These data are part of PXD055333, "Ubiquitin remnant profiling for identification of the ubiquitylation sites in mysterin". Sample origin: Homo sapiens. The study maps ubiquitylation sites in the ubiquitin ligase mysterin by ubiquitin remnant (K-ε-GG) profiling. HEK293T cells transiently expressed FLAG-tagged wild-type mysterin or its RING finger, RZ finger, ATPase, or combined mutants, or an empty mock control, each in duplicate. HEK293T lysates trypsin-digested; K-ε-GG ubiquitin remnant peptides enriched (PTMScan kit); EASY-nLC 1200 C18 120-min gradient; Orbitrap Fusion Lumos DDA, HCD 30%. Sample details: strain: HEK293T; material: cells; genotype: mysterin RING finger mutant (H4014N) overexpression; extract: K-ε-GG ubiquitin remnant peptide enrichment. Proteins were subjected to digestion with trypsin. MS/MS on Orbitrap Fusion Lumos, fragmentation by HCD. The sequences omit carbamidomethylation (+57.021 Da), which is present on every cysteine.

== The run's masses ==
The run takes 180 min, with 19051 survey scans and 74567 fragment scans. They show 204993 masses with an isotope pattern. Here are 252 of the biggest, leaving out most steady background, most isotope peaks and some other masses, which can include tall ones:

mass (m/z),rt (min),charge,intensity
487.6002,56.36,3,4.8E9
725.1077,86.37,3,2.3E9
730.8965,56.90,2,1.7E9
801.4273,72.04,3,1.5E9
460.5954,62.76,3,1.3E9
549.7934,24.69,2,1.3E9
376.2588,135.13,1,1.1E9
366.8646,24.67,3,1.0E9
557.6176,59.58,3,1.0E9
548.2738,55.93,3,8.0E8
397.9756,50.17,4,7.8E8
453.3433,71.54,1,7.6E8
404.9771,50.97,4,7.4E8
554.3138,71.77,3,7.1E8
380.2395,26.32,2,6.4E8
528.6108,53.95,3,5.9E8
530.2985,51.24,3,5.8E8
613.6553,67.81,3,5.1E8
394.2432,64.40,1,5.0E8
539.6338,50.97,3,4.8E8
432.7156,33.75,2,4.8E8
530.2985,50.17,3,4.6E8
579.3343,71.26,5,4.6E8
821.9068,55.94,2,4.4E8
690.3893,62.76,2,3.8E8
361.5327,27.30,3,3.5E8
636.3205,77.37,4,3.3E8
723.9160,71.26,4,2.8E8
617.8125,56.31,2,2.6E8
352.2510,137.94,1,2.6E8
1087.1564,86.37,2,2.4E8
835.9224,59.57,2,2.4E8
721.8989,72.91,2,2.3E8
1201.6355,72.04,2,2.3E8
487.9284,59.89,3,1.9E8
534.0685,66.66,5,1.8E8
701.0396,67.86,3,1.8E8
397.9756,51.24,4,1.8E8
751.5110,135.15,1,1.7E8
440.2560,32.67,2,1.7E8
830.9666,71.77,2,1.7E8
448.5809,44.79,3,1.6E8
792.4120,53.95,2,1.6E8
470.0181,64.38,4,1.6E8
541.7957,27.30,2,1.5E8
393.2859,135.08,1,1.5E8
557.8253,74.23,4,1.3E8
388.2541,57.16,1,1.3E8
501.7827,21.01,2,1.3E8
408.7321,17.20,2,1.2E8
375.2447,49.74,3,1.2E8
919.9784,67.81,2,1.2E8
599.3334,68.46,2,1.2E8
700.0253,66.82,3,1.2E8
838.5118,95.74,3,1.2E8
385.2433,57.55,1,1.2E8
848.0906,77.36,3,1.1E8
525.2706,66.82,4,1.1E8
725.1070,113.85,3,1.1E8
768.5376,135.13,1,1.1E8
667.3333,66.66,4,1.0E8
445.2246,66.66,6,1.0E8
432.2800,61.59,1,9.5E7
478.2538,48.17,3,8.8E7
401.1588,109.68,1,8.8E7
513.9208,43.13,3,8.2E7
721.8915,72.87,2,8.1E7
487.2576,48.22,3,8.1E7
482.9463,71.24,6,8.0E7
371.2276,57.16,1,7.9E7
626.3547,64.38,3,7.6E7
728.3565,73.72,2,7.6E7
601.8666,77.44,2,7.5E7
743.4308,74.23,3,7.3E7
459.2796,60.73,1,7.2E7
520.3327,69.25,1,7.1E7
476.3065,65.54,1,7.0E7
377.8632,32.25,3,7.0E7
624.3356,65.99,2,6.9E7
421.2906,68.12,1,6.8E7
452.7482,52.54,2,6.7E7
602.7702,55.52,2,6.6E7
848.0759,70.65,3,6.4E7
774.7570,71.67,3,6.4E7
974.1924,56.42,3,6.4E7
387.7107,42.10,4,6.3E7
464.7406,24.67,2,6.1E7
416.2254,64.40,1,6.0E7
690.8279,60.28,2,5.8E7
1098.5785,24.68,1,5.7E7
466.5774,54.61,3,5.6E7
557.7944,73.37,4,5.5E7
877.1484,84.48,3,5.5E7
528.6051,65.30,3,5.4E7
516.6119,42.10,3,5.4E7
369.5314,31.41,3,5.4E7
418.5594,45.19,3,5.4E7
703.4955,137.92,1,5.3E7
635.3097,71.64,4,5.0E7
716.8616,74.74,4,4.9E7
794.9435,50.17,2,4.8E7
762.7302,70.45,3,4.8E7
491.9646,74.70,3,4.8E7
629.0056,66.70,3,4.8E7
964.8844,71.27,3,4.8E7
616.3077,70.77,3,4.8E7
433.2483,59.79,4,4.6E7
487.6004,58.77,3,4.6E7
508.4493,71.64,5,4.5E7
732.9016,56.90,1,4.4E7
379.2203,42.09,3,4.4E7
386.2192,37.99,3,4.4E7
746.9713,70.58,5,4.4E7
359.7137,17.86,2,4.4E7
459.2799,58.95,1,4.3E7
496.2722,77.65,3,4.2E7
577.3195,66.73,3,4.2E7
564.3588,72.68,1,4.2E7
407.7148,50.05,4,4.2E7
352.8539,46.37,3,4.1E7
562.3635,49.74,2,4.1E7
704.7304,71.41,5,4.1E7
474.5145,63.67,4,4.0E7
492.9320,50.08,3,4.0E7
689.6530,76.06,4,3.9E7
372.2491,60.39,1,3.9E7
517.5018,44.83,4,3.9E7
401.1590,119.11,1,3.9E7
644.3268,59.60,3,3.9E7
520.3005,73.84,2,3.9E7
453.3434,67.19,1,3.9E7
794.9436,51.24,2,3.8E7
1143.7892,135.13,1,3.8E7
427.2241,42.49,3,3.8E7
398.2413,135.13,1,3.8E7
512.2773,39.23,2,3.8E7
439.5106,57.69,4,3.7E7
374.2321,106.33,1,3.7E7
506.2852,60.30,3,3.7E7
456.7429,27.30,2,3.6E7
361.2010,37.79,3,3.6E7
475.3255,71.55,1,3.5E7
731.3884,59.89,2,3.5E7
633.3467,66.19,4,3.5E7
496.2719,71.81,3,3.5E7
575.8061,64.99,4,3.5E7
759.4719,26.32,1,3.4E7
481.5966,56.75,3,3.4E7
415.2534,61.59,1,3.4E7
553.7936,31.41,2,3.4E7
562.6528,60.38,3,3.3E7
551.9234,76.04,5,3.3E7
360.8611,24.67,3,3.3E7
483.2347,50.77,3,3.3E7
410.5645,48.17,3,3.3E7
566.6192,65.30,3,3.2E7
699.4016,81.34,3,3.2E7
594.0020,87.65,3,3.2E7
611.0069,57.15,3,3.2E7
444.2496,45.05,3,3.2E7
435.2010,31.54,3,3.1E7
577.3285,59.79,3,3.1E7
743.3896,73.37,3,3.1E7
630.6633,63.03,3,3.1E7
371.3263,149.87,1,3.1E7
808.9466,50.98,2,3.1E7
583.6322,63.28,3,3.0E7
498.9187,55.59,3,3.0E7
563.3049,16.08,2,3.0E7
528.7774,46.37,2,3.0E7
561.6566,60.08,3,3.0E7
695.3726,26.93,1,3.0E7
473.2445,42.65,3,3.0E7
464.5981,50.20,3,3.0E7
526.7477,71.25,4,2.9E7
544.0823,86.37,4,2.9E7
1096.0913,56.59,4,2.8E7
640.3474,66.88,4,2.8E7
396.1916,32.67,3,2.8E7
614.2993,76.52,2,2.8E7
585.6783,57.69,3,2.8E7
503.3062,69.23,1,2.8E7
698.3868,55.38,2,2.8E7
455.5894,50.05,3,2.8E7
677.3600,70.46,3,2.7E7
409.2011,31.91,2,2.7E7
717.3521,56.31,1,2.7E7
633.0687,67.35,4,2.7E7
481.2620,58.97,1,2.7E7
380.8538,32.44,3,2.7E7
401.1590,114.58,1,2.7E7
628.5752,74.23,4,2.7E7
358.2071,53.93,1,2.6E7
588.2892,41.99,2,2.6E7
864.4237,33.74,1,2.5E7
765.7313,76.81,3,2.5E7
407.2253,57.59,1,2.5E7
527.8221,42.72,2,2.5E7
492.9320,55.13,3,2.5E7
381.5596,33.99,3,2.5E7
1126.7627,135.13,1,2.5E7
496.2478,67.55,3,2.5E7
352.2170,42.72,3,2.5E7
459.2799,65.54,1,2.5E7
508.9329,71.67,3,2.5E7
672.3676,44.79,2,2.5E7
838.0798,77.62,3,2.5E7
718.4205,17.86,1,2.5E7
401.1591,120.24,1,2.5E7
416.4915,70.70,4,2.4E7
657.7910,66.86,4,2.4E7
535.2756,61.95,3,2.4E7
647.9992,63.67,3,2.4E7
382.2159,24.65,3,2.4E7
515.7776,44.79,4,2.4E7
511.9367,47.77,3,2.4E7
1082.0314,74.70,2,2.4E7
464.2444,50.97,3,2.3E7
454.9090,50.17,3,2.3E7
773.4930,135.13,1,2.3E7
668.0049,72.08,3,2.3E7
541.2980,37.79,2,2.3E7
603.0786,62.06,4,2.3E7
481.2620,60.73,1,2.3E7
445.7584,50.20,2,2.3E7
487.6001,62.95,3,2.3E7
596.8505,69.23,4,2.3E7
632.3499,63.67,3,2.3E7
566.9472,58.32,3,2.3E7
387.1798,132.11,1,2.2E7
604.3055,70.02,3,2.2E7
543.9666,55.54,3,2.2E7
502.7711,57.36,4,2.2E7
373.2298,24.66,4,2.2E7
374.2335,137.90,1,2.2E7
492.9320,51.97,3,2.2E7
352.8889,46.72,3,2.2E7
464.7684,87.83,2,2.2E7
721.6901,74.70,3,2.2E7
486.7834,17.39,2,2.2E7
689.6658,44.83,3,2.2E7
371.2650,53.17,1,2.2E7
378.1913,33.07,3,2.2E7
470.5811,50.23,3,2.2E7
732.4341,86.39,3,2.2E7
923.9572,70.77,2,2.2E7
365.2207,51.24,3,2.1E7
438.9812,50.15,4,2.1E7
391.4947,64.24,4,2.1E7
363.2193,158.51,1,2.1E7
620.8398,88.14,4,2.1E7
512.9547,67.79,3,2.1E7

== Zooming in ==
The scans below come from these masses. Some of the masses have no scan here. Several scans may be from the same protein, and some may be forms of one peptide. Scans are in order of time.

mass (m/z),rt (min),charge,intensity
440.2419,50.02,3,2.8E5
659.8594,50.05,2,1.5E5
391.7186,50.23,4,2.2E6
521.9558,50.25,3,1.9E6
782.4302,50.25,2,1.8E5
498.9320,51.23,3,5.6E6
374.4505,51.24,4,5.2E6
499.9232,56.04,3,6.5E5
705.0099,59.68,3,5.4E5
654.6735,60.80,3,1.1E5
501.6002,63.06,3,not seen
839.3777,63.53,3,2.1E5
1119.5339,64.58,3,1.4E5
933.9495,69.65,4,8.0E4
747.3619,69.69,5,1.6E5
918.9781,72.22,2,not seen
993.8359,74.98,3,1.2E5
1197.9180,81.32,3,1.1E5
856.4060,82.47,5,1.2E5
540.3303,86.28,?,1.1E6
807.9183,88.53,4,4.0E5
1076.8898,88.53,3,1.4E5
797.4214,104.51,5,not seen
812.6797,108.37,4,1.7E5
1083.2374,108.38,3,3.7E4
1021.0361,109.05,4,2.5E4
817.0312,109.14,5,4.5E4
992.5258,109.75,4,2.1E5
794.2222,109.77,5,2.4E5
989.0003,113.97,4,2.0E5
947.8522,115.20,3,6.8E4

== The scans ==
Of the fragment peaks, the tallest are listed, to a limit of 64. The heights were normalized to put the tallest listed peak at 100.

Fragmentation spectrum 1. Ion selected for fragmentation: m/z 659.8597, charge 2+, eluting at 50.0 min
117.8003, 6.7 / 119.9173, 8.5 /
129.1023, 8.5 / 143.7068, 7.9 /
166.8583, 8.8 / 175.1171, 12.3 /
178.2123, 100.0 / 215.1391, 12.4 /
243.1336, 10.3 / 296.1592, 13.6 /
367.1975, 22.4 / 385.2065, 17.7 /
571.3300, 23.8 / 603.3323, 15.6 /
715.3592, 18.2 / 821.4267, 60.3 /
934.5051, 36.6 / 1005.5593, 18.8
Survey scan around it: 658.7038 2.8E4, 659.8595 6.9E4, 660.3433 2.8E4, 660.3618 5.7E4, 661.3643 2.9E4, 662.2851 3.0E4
Ion assignments:
y6: 821.43
y7: 934.51
y4: 571.33
b4-H2O: 367.20
y8: 1005.56
b4: 385.21
b3-H2O: 296.16
a2: 215.14
y1: 175.12
b2: 243.13
Ranked matches: {"ELAALYSPGK(gg)R": "99%"}
Protein: Plasmanylethanolamine desaturase 1 (PEDS1, A5PLL7)

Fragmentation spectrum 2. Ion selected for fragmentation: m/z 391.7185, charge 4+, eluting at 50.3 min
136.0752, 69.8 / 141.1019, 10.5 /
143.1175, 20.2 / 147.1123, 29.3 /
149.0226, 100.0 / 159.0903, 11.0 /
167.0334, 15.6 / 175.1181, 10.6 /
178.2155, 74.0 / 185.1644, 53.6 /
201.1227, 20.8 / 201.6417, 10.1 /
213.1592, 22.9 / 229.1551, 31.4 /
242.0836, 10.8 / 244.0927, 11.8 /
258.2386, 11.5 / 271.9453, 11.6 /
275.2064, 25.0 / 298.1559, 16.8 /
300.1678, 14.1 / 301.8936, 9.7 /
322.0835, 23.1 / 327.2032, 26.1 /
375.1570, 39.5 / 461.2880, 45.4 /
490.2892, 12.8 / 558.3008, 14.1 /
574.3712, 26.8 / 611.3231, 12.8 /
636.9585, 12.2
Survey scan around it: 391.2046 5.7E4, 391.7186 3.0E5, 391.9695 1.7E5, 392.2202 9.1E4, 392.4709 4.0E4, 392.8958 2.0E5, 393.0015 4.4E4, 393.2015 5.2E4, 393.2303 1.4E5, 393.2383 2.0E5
Ion assignments:
immonium Y: 136.08
a2: 185.16
y3: 461.29
y1: 147.11
y4: 574.37
b3: 327.20
y2: 275.21
b2: 213.16
IW internal: 300.17
y6++: 490.29
NE internal: 244.09
immonium W: 159.09
Ranked matches: {"VINEEYK(gg)IWKK": "99%"}
Protein: Histone-binding protein RBBP7 (RBBP7, Q16576) (or a close relative)

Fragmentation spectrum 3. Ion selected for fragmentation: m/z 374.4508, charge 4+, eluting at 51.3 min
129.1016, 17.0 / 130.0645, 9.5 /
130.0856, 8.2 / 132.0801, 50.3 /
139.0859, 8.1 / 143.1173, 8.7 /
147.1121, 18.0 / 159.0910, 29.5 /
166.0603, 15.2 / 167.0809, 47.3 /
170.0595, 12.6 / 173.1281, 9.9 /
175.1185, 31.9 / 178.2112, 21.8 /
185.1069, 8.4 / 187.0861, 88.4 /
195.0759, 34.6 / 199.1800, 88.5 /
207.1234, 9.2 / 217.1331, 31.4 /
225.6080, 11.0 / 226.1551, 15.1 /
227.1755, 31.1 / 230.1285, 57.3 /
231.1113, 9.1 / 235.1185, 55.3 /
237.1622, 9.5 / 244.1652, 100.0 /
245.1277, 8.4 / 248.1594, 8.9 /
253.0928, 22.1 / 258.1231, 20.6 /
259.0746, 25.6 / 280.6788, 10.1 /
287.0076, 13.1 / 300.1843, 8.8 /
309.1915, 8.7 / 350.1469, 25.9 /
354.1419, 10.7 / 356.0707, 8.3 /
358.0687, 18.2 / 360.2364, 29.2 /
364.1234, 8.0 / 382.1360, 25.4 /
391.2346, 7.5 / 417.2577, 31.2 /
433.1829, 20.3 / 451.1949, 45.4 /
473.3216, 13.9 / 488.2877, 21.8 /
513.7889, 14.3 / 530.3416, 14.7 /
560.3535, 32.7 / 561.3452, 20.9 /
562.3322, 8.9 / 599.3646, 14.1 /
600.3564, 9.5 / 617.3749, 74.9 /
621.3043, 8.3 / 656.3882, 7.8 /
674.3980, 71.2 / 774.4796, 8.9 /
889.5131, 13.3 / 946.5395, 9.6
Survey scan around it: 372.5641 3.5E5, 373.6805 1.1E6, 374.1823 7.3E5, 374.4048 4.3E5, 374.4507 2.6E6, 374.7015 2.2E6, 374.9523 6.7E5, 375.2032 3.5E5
Ion assignments:
y4: 617.37
y5: 674.40
a2: 230.13
PHDT internal: 451.19
y1: 175.12
y2: 417.26
immonium W: 159.09
PHD internal: 350.15
b2: 258.12
y3: 530.34
y4-H2O: 599.36
HDT internal: 354.14
y4-NH3: 600.36
y4-H2O++: 300.18
y4++: 309.19
PHDTIG internal: 621.30
y5-H2O: 656.39
Ranked matches: {"AWPHDTIGSLK(gg)R": "99%"}
Protein: Transmembrane and ubiquitin-like domain-containing protein 1 (TMUB1, Q9BVT8)

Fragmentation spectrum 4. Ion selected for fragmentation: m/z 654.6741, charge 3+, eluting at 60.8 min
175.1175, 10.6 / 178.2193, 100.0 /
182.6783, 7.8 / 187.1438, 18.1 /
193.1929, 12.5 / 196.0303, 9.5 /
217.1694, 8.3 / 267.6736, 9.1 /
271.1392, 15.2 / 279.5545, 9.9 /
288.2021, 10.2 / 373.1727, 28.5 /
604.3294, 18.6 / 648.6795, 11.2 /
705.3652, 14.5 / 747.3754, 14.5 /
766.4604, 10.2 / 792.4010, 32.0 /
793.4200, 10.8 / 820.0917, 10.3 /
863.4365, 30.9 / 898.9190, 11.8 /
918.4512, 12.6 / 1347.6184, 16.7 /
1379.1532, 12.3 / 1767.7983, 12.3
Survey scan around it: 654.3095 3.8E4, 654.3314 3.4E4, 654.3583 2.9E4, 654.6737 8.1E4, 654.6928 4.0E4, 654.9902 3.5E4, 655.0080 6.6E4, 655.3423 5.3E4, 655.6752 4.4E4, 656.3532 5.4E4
Ion assignments:
y7: 792.40
y8: 863.44
y5: 604.33
a2: 187.14
y6: 705.37
precursor-H2O+++: 648.68
y1: 175.12
y2: 288.20
Ranked matches: {"TLK(gg)AQNSELASTANMLR": "90%"}
Protein: Transcription factor Jun (JUN, P05412)

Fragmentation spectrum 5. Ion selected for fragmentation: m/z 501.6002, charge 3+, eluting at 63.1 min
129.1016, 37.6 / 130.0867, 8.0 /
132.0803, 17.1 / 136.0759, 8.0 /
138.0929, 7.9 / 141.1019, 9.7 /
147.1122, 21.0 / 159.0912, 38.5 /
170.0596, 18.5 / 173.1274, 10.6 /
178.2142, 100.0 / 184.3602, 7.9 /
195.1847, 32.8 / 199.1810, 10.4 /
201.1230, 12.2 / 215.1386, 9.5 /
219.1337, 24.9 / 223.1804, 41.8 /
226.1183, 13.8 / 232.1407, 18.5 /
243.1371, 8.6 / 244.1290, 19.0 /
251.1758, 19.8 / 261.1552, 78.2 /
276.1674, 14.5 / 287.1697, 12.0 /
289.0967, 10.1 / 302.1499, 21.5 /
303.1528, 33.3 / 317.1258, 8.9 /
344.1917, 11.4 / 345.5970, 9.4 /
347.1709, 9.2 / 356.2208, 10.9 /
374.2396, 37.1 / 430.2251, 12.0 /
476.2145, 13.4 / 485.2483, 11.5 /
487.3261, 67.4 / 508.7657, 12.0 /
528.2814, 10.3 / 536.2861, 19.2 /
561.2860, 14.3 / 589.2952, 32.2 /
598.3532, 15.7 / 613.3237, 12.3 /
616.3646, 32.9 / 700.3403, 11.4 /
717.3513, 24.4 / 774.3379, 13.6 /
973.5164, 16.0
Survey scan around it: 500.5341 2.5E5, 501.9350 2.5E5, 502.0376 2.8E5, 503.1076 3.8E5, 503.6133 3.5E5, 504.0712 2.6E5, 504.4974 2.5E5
Ion assignments:
y2: 261.16
y4: 487.33
immonium W: 159.09
y1-H2O: 129.10
y3: 374.24
y5: 616.36
y1: 147.11
y2-NH3: 244.13
y8: 973.52
y5-H2O: 598.35
b5: 774.34
y6-H2O++: 356.22
y1-NH3: 130.09
Ranked matches: {"WTK(gg)EDLELINK": "99%"}
Protein: Mevalonate kinase (MVK, Q03426)

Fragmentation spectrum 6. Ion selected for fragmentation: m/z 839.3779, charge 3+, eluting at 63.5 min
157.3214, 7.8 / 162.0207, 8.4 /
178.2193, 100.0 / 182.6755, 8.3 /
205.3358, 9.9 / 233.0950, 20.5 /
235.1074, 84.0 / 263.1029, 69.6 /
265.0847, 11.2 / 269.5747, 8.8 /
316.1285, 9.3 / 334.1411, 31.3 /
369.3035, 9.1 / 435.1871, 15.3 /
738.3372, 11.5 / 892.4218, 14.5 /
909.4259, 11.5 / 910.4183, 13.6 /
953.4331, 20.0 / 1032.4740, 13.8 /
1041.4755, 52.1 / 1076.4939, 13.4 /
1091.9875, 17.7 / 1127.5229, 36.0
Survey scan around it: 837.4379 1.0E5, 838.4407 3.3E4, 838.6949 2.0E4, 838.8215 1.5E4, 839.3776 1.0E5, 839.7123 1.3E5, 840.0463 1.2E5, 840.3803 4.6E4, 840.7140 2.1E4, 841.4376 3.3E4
Ion assignments:
y18++: 1041.48
b3: 334.14
y19++: 1091.99
b4: 435.19
y18-H2O++: 1032.47
b3-H2O: 316.13
Ranked matches: {"TTMTHCSRTTGCSTASGRTWTR": "60%"}
Protein: Isoform 4 of Growth hormone variant (GH2, P01242-4), if the peptide is right

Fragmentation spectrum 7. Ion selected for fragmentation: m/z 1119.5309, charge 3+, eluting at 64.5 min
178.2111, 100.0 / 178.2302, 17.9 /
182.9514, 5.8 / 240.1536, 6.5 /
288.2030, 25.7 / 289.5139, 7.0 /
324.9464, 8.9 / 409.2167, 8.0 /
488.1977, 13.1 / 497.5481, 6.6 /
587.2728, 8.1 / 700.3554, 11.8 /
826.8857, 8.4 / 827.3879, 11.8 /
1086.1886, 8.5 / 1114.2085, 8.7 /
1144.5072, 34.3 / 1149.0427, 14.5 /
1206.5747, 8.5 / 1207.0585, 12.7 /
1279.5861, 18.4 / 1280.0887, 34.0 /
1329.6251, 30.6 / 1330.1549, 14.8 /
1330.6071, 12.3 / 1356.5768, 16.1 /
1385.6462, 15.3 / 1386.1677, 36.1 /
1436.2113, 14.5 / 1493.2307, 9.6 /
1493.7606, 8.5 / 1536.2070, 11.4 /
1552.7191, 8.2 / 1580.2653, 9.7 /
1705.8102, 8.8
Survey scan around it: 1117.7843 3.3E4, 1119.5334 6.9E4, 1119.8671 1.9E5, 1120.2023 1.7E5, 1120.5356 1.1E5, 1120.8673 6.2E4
Ion assignments:
y10: 1144.51
y21++ isotope: 1280.09
y2: 288.20
y21++: 1279.59
y12: 1356.58
y23++: 1385.65
b5: 488.20
b7: 700.36
y15++ isotope: 827.39
y26++: 1536.21
b11-H2O: 1206.57
y15++: 826.89
b6: 587.27
Ranked matches: {"TPSSDVLVFDYTK(gg)HPAKPDPSGECNPDLR": "80%", "TPSSDVLVFDYTKHPAK(gg)PDPSGECNPDLR": "10%"}
Positional isomers that this scan does not fully resolve.
Protein: Histone-binding protein RBBP7 (RBBP7, Q16576)

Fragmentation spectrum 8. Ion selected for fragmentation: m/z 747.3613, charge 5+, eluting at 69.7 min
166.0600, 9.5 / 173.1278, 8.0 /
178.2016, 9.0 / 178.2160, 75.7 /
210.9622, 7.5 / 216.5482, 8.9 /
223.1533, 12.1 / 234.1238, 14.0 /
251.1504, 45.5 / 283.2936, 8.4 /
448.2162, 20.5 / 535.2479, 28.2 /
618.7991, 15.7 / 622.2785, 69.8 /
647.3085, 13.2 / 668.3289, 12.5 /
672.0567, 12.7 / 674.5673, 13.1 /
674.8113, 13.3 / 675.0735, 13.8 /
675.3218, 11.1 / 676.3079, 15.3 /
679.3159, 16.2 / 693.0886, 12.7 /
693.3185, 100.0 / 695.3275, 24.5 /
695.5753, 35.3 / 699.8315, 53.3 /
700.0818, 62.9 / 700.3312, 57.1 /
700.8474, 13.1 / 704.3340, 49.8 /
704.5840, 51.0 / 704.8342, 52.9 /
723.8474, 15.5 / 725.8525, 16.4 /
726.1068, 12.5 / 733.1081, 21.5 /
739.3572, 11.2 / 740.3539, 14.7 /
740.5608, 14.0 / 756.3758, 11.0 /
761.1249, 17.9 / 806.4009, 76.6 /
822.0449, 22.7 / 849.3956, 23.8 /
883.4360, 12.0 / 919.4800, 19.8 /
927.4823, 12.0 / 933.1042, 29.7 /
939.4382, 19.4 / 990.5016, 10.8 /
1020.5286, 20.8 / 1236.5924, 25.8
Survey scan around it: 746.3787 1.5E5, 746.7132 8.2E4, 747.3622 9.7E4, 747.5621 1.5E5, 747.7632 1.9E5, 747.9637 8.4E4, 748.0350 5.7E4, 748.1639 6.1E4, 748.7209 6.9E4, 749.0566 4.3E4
Ion assignments:
y7: 693.32
y8: 806.40
y6: 622.28
b2: 251.15
y5: 535.25
y10: 1020.53
y4: 448.22
y9: 919.48
y14-H2O++: 740.35
y13++: 700.85
a2: 223.15
Ranked matches: {"LHTFESHK(gg)DEIFQVHWSPHNETILASSGTDR": "90%"}
Protein: Histone-binding protein RBBP7 (RBBP7, Q16576)

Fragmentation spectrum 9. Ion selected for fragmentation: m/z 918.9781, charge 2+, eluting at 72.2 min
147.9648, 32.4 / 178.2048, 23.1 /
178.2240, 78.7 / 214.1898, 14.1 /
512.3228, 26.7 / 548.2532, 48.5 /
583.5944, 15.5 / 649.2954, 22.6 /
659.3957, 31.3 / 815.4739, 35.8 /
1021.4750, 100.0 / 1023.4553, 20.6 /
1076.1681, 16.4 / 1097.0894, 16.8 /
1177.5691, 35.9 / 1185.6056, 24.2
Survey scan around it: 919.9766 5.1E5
Ion assignments:
y10: 1021.48
y5: 548.25
y12: 1177.57
b7: 815.47
b5: 659.40
b4: 512.32
y6: 649.30
Ranked matches: {"K(gg)GVLFGVPGAFTPGCSK via the M+1 peak": "90%"}
Protein: Peroxiredoxin-5, mitochondrial (PRDX5, P30044)

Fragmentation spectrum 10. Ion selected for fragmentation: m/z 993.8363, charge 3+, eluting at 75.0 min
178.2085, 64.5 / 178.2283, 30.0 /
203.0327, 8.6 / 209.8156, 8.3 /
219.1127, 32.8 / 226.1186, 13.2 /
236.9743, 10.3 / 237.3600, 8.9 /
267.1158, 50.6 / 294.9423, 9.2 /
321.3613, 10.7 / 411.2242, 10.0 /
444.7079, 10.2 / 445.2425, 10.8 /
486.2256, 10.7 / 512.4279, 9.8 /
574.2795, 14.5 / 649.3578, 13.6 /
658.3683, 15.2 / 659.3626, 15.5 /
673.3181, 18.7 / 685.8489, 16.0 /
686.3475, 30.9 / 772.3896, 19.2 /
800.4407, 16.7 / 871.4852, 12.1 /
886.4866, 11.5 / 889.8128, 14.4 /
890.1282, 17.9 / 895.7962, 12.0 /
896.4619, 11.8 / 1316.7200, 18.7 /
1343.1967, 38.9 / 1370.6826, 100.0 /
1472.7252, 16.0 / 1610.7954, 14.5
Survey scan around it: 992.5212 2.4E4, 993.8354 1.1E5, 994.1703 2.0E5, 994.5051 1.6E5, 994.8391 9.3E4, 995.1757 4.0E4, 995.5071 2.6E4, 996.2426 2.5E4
Ion assignments:
y12: 1370.68
a2: 267.12
y23++: 1343.20
y6: 772.39
y5: 673.32
y12++: 685.85
y23+++: 895.80
TK(gg)T internal: 445.24
y3: 411.22
Ranked matches: {"YMPQNPHIIATK(gg)TPSSDVLVFDYTK": "60%"}
Protein: Histone-binding protein RBBP7 (RBBP7, Q16576), if the peptide is right

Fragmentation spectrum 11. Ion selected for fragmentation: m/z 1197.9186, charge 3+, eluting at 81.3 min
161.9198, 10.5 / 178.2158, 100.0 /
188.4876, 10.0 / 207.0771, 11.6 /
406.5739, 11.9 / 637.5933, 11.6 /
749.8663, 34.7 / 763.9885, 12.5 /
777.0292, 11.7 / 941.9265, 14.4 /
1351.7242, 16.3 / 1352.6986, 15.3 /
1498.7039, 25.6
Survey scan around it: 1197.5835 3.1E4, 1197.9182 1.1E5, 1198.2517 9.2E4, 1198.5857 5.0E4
Ion assignments:
y13++: 749.87
y13: 1498.70
b11: 1351.72
Ranked matches: {"LQALK(gg)EEPQTVPEMPGETPPLSPIDMESQER via the M+1 peak": "60%"}
Protein: Transcription factor Jun (JUN, P05412), if the peptide is right

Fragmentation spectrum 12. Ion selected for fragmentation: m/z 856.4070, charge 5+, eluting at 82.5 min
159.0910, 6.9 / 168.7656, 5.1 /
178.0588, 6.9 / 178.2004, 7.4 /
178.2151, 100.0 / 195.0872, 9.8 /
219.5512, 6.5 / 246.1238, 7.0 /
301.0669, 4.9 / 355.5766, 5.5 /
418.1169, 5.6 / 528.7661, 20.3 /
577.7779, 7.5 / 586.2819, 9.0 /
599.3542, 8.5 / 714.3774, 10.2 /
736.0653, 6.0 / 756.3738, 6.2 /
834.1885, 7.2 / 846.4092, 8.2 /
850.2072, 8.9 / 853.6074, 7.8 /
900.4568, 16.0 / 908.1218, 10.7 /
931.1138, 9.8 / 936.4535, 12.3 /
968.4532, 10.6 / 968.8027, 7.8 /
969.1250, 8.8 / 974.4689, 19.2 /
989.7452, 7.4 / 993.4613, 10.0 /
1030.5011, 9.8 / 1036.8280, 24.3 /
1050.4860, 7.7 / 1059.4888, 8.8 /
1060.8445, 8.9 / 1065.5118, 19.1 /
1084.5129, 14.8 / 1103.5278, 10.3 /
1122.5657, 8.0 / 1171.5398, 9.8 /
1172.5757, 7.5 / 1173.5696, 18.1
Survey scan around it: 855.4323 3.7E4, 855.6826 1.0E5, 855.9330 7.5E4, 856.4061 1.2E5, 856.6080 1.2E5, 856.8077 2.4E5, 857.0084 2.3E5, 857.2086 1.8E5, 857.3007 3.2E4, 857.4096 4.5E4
Ion assignments:
y27+++: 974.47
y29+++: 1065.51
y10: 1173.57
y8: 900.46
b9: 1084.51
y26+++: 936.45
y7: 714.38
y18++: 993.46
b2: 195.09
b10: 1171.54
b10++: 586.28
b26+++: 969.13
y6: 599.35
immonium W: 159.09
Ranked matches: {"GHQK(gg)EGYGLSWNSNLSGHLLSASDDHTVCLWDINAGPK": "90%"}
Protein: Histone-binding protein RBBP7 (RBBP7, Q16576)

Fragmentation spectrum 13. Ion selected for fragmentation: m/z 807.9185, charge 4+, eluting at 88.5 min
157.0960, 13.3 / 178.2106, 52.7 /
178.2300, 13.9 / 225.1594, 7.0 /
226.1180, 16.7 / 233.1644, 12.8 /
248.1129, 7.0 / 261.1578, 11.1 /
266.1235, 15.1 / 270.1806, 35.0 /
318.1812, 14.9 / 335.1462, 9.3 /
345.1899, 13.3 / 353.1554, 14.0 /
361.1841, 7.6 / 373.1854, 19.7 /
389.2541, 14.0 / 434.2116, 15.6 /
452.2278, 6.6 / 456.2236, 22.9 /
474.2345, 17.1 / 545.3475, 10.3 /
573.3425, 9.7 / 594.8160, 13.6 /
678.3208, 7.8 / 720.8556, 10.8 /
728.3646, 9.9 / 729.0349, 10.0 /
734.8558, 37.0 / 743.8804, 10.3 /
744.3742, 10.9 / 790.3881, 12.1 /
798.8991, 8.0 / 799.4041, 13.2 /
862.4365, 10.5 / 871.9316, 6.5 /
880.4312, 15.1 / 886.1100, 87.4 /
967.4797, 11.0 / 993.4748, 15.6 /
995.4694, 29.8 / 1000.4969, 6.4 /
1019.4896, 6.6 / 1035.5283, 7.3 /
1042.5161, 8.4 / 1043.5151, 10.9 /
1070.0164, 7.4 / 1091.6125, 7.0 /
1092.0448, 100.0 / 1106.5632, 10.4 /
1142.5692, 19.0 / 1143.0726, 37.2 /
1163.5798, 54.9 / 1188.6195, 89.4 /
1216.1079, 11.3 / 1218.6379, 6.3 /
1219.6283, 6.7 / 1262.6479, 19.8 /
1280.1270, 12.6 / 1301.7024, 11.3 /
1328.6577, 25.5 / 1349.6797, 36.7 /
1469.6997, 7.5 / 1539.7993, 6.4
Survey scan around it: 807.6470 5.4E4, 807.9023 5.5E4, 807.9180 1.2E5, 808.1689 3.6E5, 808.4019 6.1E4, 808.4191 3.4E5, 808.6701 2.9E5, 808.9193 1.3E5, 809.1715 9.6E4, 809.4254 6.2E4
Ion assignments:
y19++: 1092.04
y11: 1188.62
y24+++: 886.11
y20++ isotope: 1143.07
b25++: 1349.68
b3: 270.18
y24++: 1328.66
PGAF internal: 373.19
y20++: 1142.57
PGAFT internal: 474.23
PGA internal: 226.12
LFG internal: 318.18
y11++: 594.82
b2: 157.10
LF-CO internal: 233.16
y23++: 1280.13
y21++: 1216.11
y12: 1301.70
LF internal: 261.16
y18++: 1043.52
y19+++: 728.36
b6: 573.34
y14: 1539.80
Ranked matches: {"GVLFGVPGAFTPGCSK(gg)THLPGFVEQAEALK": "90%"}
Protein: Peroxiredoxin-5, mitochondrial (PRDX5, P30044)

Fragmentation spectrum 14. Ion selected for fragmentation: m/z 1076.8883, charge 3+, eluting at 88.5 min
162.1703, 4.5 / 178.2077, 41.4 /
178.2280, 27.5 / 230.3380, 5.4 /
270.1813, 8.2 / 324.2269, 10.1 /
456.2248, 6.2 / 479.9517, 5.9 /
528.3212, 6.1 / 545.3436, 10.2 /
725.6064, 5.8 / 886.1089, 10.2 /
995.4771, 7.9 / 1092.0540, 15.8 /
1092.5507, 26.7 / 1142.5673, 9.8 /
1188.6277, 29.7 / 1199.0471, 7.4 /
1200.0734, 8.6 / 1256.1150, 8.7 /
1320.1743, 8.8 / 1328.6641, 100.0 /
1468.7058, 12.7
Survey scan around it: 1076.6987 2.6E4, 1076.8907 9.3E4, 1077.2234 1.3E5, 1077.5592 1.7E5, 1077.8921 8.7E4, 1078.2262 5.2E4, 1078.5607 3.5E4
The same neutral mass as scan 13, in a different charge state and at about the same time. The peaks in common include scan 13's b3, y11, y19++, y20++ and y24++.
Ion assignments:
y24++: 1328.66
y11: 1188.63
y19++ isotope: 1092.55
y19++: 1092.05
y20++: 1142.57
b3: 270.18
Ranked matches: {"GVLFGVPGAFTPGCSK(gg)THLPGFVEQAEALK": "60%"}
Protein: Peroxiredoxin-5, mitochondrial (PRDX5, P30044), if the peptide is right

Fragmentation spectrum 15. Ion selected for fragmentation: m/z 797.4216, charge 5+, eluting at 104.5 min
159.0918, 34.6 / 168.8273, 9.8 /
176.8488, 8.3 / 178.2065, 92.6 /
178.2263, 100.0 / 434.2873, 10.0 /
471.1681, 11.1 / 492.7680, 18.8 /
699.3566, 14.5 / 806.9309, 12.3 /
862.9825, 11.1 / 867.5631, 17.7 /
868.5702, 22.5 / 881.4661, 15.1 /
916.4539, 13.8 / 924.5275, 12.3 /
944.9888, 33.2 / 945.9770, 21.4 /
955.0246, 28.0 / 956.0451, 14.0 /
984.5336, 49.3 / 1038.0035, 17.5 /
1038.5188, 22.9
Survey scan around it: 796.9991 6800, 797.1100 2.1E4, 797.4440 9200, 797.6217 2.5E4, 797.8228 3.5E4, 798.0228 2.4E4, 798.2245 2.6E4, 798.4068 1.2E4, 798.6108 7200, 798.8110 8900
Ion assignments:
y9: 984.53
immonium W: 159.09
b16++: 944.99
y17++: 955.02
y9++: 492.77
y15++: 862.98
Ranked matches: {"KNTPFLYDLVM(ox)THALQWPSLTVQWLPEVTKPEGK": "60%"}
Protein: Histone-binding protein RBBP7 (RBBP7, Q16576), if the peptide is right

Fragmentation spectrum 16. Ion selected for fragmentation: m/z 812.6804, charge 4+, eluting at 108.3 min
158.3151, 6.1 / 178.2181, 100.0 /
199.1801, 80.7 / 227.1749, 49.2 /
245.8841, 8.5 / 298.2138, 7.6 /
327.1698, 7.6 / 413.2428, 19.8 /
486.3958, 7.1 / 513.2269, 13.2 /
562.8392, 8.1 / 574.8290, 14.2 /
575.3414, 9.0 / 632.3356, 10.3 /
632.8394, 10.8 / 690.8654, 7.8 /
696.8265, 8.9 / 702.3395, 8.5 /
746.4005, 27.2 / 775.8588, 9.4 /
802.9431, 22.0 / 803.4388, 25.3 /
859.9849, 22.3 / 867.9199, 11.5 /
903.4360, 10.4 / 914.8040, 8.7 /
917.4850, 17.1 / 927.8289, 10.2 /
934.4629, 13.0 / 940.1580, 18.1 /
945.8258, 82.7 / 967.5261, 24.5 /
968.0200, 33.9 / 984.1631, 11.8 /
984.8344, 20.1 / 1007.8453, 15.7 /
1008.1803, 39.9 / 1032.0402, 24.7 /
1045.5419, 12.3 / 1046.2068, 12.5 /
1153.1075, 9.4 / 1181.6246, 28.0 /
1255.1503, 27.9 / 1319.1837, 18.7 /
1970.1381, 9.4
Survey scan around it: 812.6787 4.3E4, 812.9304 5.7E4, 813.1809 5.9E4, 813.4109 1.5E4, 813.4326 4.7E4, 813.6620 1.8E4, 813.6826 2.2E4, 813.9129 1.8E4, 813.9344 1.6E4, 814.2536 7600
Ion assignments:
y25+++: 945.83
a2: 199.18
b2: 227.17
y27+++ isotope: 1008.18
y17++ isotope: 968.02
y20++: 1181.62
y21++: 1255.15
y13++: 746.40
y14++ isotope: 803.44
y18++: 1032.04
y17++: 967.53
y14++: 802.94
b4: 413.24
y23++: 1319.18
y27+++: 1007.85
y10++: 574.83
y28+++: 1045.54
y26+++: 984.16
y11++ isotope: 632.84
y11++: 632.34
y19++: 1153.11
b3: 298.21
Ranked matches: {"LLADPTGAFGK(gg)ETDLLLDDSLVSIFGNRR": "99%"}
Protein: Peroxiredoxin-5, mitochondrial (PRDX5, P30044)

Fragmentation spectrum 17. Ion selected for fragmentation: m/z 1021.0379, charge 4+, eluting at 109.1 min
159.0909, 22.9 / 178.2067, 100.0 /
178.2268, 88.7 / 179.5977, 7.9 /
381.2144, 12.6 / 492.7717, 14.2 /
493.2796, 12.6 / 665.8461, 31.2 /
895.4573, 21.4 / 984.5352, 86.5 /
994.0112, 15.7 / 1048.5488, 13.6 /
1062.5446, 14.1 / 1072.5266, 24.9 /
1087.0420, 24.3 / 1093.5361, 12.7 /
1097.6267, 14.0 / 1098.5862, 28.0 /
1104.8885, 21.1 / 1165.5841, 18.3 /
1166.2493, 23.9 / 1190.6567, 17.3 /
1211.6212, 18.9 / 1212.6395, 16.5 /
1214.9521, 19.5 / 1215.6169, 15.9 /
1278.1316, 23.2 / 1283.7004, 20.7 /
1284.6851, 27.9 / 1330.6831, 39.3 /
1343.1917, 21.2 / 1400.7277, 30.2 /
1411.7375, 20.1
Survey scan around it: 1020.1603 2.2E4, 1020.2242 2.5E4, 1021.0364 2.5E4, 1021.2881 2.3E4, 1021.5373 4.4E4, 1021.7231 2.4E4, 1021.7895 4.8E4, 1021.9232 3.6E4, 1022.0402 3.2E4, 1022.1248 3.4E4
Ion assignments:
y9: 984.54
b17++: 1087.04
immonium W: 159.09
y11: 1283.70
y12: 1411.74
b16++: 994.01
y9++: 492.77
y10: 1097.63
b8: 1093.54
Ranked matches: {"K(gg)NTPFLYDLVMTHALQWPSLTVQWLPEVTKPEGK": "60%"}
Protein: Histone-binding protein RBBP7 (RBBP7, Q16576), if the peptide is right

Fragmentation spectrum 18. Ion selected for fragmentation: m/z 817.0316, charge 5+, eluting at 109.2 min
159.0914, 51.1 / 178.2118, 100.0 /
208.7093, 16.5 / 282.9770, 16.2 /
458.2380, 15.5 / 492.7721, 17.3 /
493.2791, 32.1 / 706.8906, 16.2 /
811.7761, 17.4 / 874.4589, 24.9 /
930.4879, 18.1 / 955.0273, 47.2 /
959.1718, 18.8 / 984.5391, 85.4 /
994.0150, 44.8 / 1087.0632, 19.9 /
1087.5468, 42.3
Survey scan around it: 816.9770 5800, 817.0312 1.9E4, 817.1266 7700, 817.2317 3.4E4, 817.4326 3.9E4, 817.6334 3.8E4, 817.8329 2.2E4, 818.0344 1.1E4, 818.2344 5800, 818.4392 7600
Ion assignments:
y9: 984.54
immonium W: 159.09
y17++: 955.03
b16++: 994.02
b17++: 1087.06
y25+++: 959.17
y9++: 492.77
b3: 458.24
Ranked matches: {"K(gg)NTPFLYDLVMTHALQWPSLTVQWLPEVTKPEGK": "60%"}
Protein: Histone-binding protein RBBP7 (RBBP7, Q16576), if the peptide is right

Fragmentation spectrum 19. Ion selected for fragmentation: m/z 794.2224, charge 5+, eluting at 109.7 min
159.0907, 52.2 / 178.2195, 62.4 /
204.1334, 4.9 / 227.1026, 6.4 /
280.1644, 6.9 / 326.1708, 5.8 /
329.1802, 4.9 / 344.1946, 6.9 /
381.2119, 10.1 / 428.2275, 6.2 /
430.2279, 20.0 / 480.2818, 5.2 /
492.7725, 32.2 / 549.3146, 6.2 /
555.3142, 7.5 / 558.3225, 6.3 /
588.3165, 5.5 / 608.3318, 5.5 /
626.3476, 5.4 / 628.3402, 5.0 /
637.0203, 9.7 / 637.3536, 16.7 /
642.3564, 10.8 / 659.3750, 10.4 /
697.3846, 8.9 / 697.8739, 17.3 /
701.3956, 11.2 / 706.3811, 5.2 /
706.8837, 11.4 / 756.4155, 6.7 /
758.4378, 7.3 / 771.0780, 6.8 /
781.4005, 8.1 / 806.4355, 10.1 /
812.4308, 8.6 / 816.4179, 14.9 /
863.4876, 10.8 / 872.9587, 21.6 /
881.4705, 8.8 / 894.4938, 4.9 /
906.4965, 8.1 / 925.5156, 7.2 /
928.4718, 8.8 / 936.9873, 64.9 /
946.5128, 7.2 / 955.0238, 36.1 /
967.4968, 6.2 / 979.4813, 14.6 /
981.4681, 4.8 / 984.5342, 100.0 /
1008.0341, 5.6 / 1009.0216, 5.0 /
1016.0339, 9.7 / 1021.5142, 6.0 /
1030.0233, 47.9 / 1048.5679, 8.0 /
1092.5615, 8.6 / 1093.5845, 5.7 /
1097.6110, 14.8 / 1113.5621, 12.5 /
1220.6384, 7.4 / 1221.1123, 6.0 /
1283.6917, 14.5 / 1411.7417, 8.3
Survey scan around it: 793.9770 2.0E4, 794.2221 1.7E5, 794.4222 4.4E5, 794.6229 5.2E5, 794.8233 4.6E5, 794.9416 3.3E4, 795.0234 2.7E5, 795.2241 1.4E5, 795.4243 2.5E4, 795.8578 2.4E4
Ion assignments:
y9: 984.53
b16++: 936.99
immonium W: 159.09
b17++: 1030.02
y17++: 955.02
y9++: 492.77
b15++: 872.96
y4: 430.23
y12-NH3++: 697.87
y17+++ isotope: 637.35
b14++: 816.42
y10: 1097.61
b8: 979.48
y11: 1283.69
b19-NH3++: 1113.56
b6: 701.40
y11++: 642.36
y6: 659.38
y14++: 806.44
y17+++: 637.02
y12-H2O++: 697.38
b16-NH3++: 928.47
b9: 1092.56
y12: 1411.74
y16++: 906.50
PEVTK internal: 555.31
b21-NH3++: 1220.64
y7: 758.44
y17-NH3++: 946.51
b3: 344.19
PE internal: 227.10
y5: 558.32
y10++: 549.31
y9-NH3: 967.50
LQW internal: 428.23
b17-NH3++: 1021.51
PEV internal: 326.17
b5: 588.32
PSLTVQ internal: 626.35
y12++: 706.38
TVQ internal: 329.18
y2: 204.13
Ranked matches: {"KNTPFLYDLVMTHALQWPSLTVQWLPEVTKPEGK": "99%"}
Protein: Histone-binding protein RBBP7 (RBBP7, Q16576)

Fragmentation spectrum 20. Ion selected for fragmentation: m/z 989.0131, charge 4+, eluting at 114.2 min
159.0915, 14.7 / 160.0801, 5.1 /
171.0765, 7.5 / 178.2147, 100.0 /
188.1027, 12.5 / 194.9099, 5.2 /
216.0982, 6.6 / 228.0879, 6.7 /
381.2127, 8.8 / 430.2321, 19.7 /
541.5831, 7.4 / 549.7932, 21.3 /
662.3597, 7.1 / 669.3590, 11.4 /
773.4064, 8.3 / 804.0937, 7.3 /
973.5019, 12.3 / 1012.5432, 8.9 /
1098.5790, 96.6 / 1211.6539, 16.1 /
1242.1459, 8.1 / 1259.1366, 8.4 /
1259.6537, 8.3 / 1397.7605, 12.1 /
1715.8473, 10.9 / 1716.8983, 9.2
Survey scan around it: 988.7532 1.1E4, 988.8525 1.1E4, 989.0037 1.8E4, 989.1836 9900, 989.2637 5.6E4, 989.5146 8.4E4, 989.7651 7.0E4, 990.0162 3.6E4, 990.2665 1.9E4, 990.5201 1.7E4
Ion assignments:
y9: 1098.58
y9++: 549.79
y4: 430.23
y10: 1211.65
immonium W: 159.09
a2: 188.10
y11: 1397.76
PEVTK(gg) internal: 669.36
y6: 773.41
b2: 216.10
Ranked matches: {"NTPFLYDLVMTHALQWPSLTVQWLPEVTK(gg)PEGK": "60%"}
Protein: Histone-binding protein RBBP7 (RBBP7, Q16576), if the peptide is right

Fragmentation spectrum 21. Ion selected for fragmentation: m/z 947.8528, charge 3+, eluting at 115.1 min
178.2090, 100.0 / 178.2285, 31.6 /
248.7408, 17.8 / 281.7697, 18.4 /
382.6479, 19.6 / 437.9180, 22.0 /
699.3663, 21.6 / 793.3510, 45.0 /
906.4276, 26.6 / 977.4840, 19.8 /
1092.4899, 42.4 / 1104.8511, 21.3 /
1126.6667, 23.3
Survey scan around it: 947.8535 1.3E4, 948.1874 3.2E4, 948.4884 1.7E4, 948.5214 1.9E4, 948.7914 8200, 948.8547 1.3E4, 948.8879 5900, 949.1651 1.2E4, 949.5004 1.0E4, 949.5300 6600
Ion assignments:
y6: 793.35
y9: 1092.49
y7: 906.43
y8: 977.48
Ranked matches: {"LLK(gg)FPEIVAPLLTSIDAISLECER": "60%"}
Protein: Mevalonate kinase (MVK, Q03426), if the peptide is right

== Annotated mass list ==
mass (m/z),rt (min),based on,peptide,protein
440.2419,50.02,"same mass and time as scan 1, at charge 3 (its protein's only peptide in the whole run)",ELAALYSPGK(gg)R,PEDS1 (rests on one peptide)
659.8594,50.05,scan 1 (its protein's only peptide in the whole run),ELAALYSPGK(gg)R,PEDS1 (rests on one peptide)
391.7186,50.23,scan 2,VINEEYK(gg)IWKK,RBBP7 (or a close relative)
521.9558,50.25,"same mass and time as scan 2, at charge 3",VINEEYK(gg)IWKK,RBBP7 (or a close relative)
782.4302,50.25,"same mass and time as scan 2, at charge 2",VINEEYK(gg)IWKK,RBBP7 (or a close relative)
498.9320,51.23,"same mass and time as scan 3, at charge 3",AWPHDTIGSLK(gg)R,TMUB1
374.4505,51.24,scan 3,AWPHDTIGSLK(gg)R,TMUB1
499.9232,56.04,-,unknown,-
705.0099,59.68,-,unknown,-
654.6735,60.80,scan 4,TLK(gg)AQNSELASTANMLR,JUN
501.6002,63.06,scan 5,WTK(gg)EDLELINK,MVK
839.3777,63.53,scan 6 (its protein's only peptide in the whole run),TTMTHCSRTTGCSTASGRTWTR (uncertain),"GH2, if the peptide is right (rests on one peptide)"
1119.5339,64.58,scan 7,TPSSDVLVFDYTK(gg)HPAKPDPSGECNPDLR (site uncertain),RBBP7
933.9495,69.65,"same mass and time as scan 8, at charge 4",LHTFESHK(gg)DEIFQVHWSPHNETILASSGTDR,RBBP7
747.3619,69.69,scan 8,LHTFESHK(gg)DEIFQVHWSPHNETILASSGTDR,RBBP7
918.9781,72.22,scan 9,K(gg)GVLFGVPGAFTPGCSK via the M+1 peak,PRDX5
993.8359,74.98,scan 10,YMPQNPHIIATK(gg)TPSSDVLVFDYTK (uncertain),"RBBP7, if the peptide is right"
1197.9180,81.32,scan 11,LQALK(gg)EEPQTVPEMPGETPPLSPIDMESQER via the M+1 peak (uncertain),"JUN, if the peptide is right"
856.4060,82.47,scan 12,GHQK(gg)EGYGLSWNSNLSGHLLSASDDHTVCLWDINAGPK,RBBP7
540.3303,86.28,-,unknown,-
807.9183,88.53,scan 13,GVLFGVPGAFTPGCSK(gg)THLPGFVEQAEALK,PRDX5
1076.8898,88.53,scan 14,GVLFGVPGAFTPGCSK(gg)THLPGFVEQAEALK (uncertain),"PRDX5, if the peptide is right"
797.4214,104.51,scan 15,KNTPFLYDLVM(ox)THALQWPSLTVQWLPEVTKPEGK (uncertain),"RBBP7, if the peptide is right"
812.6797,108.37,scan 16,LLADPTGAFGK(gg)ETDLLLDDSLVSIFGNRR,PRDX5
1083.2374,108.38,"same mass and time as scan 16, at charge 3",LLADPTGAFGK(gg)ETDLLLDDSLVSIFGNRR,PRDX5
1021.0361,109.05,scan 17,K(gg)NTPFLYDLVMTHALQWPSLTVQWLPEVTKPEGK (uncertain),"RBBP7, if the peptide is right"
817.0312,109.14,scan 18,K(gg)NTPFLYDLVMTHALQWPSLTVQWLPEVTKPEGK (uncertain),"RBBP7, if the peptide is right"
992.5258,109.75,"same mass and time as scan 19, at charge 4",KNTPFLYDLVMTHALQWPSLTVQWLPEVTKPEGK,RBBP7
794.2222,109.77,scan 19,KNTPFLYDLVMTHALQWPSLTVQWLPEVTKPEGK,RBBP7
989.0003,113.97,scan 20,NTPFLYDLVMTHALQWPSLTVQWLPEVTK(gg)PEGK (uncertain),"RBBP7, if the peptide is right"
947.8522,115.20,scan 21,LLK(gg)FPEIVAPLLTSIDAISLECER (uncertain),"MVK, if the peptide is right"

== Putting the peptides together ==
- Scans 2, 7, 8, 12 and 19: 5 peptides of Histone-binding protein RBBP7 (RBBP7, Q16576). These scans cover residues 15-58, 143-171, 174-211 and 309-339 of its 425 residues. 1 of the peptides could also come from a close relative. Scans 10, 15, 17, 18 and 20 may belong here too.
- Scans 9, 13 and 16: 3 peptides of Peroxiredoxin-5, mitochondrial (PRDX5, P30044). These scans cover residues 86-116 and 149-177 of its 214 residues. Scan 14 may belong here too.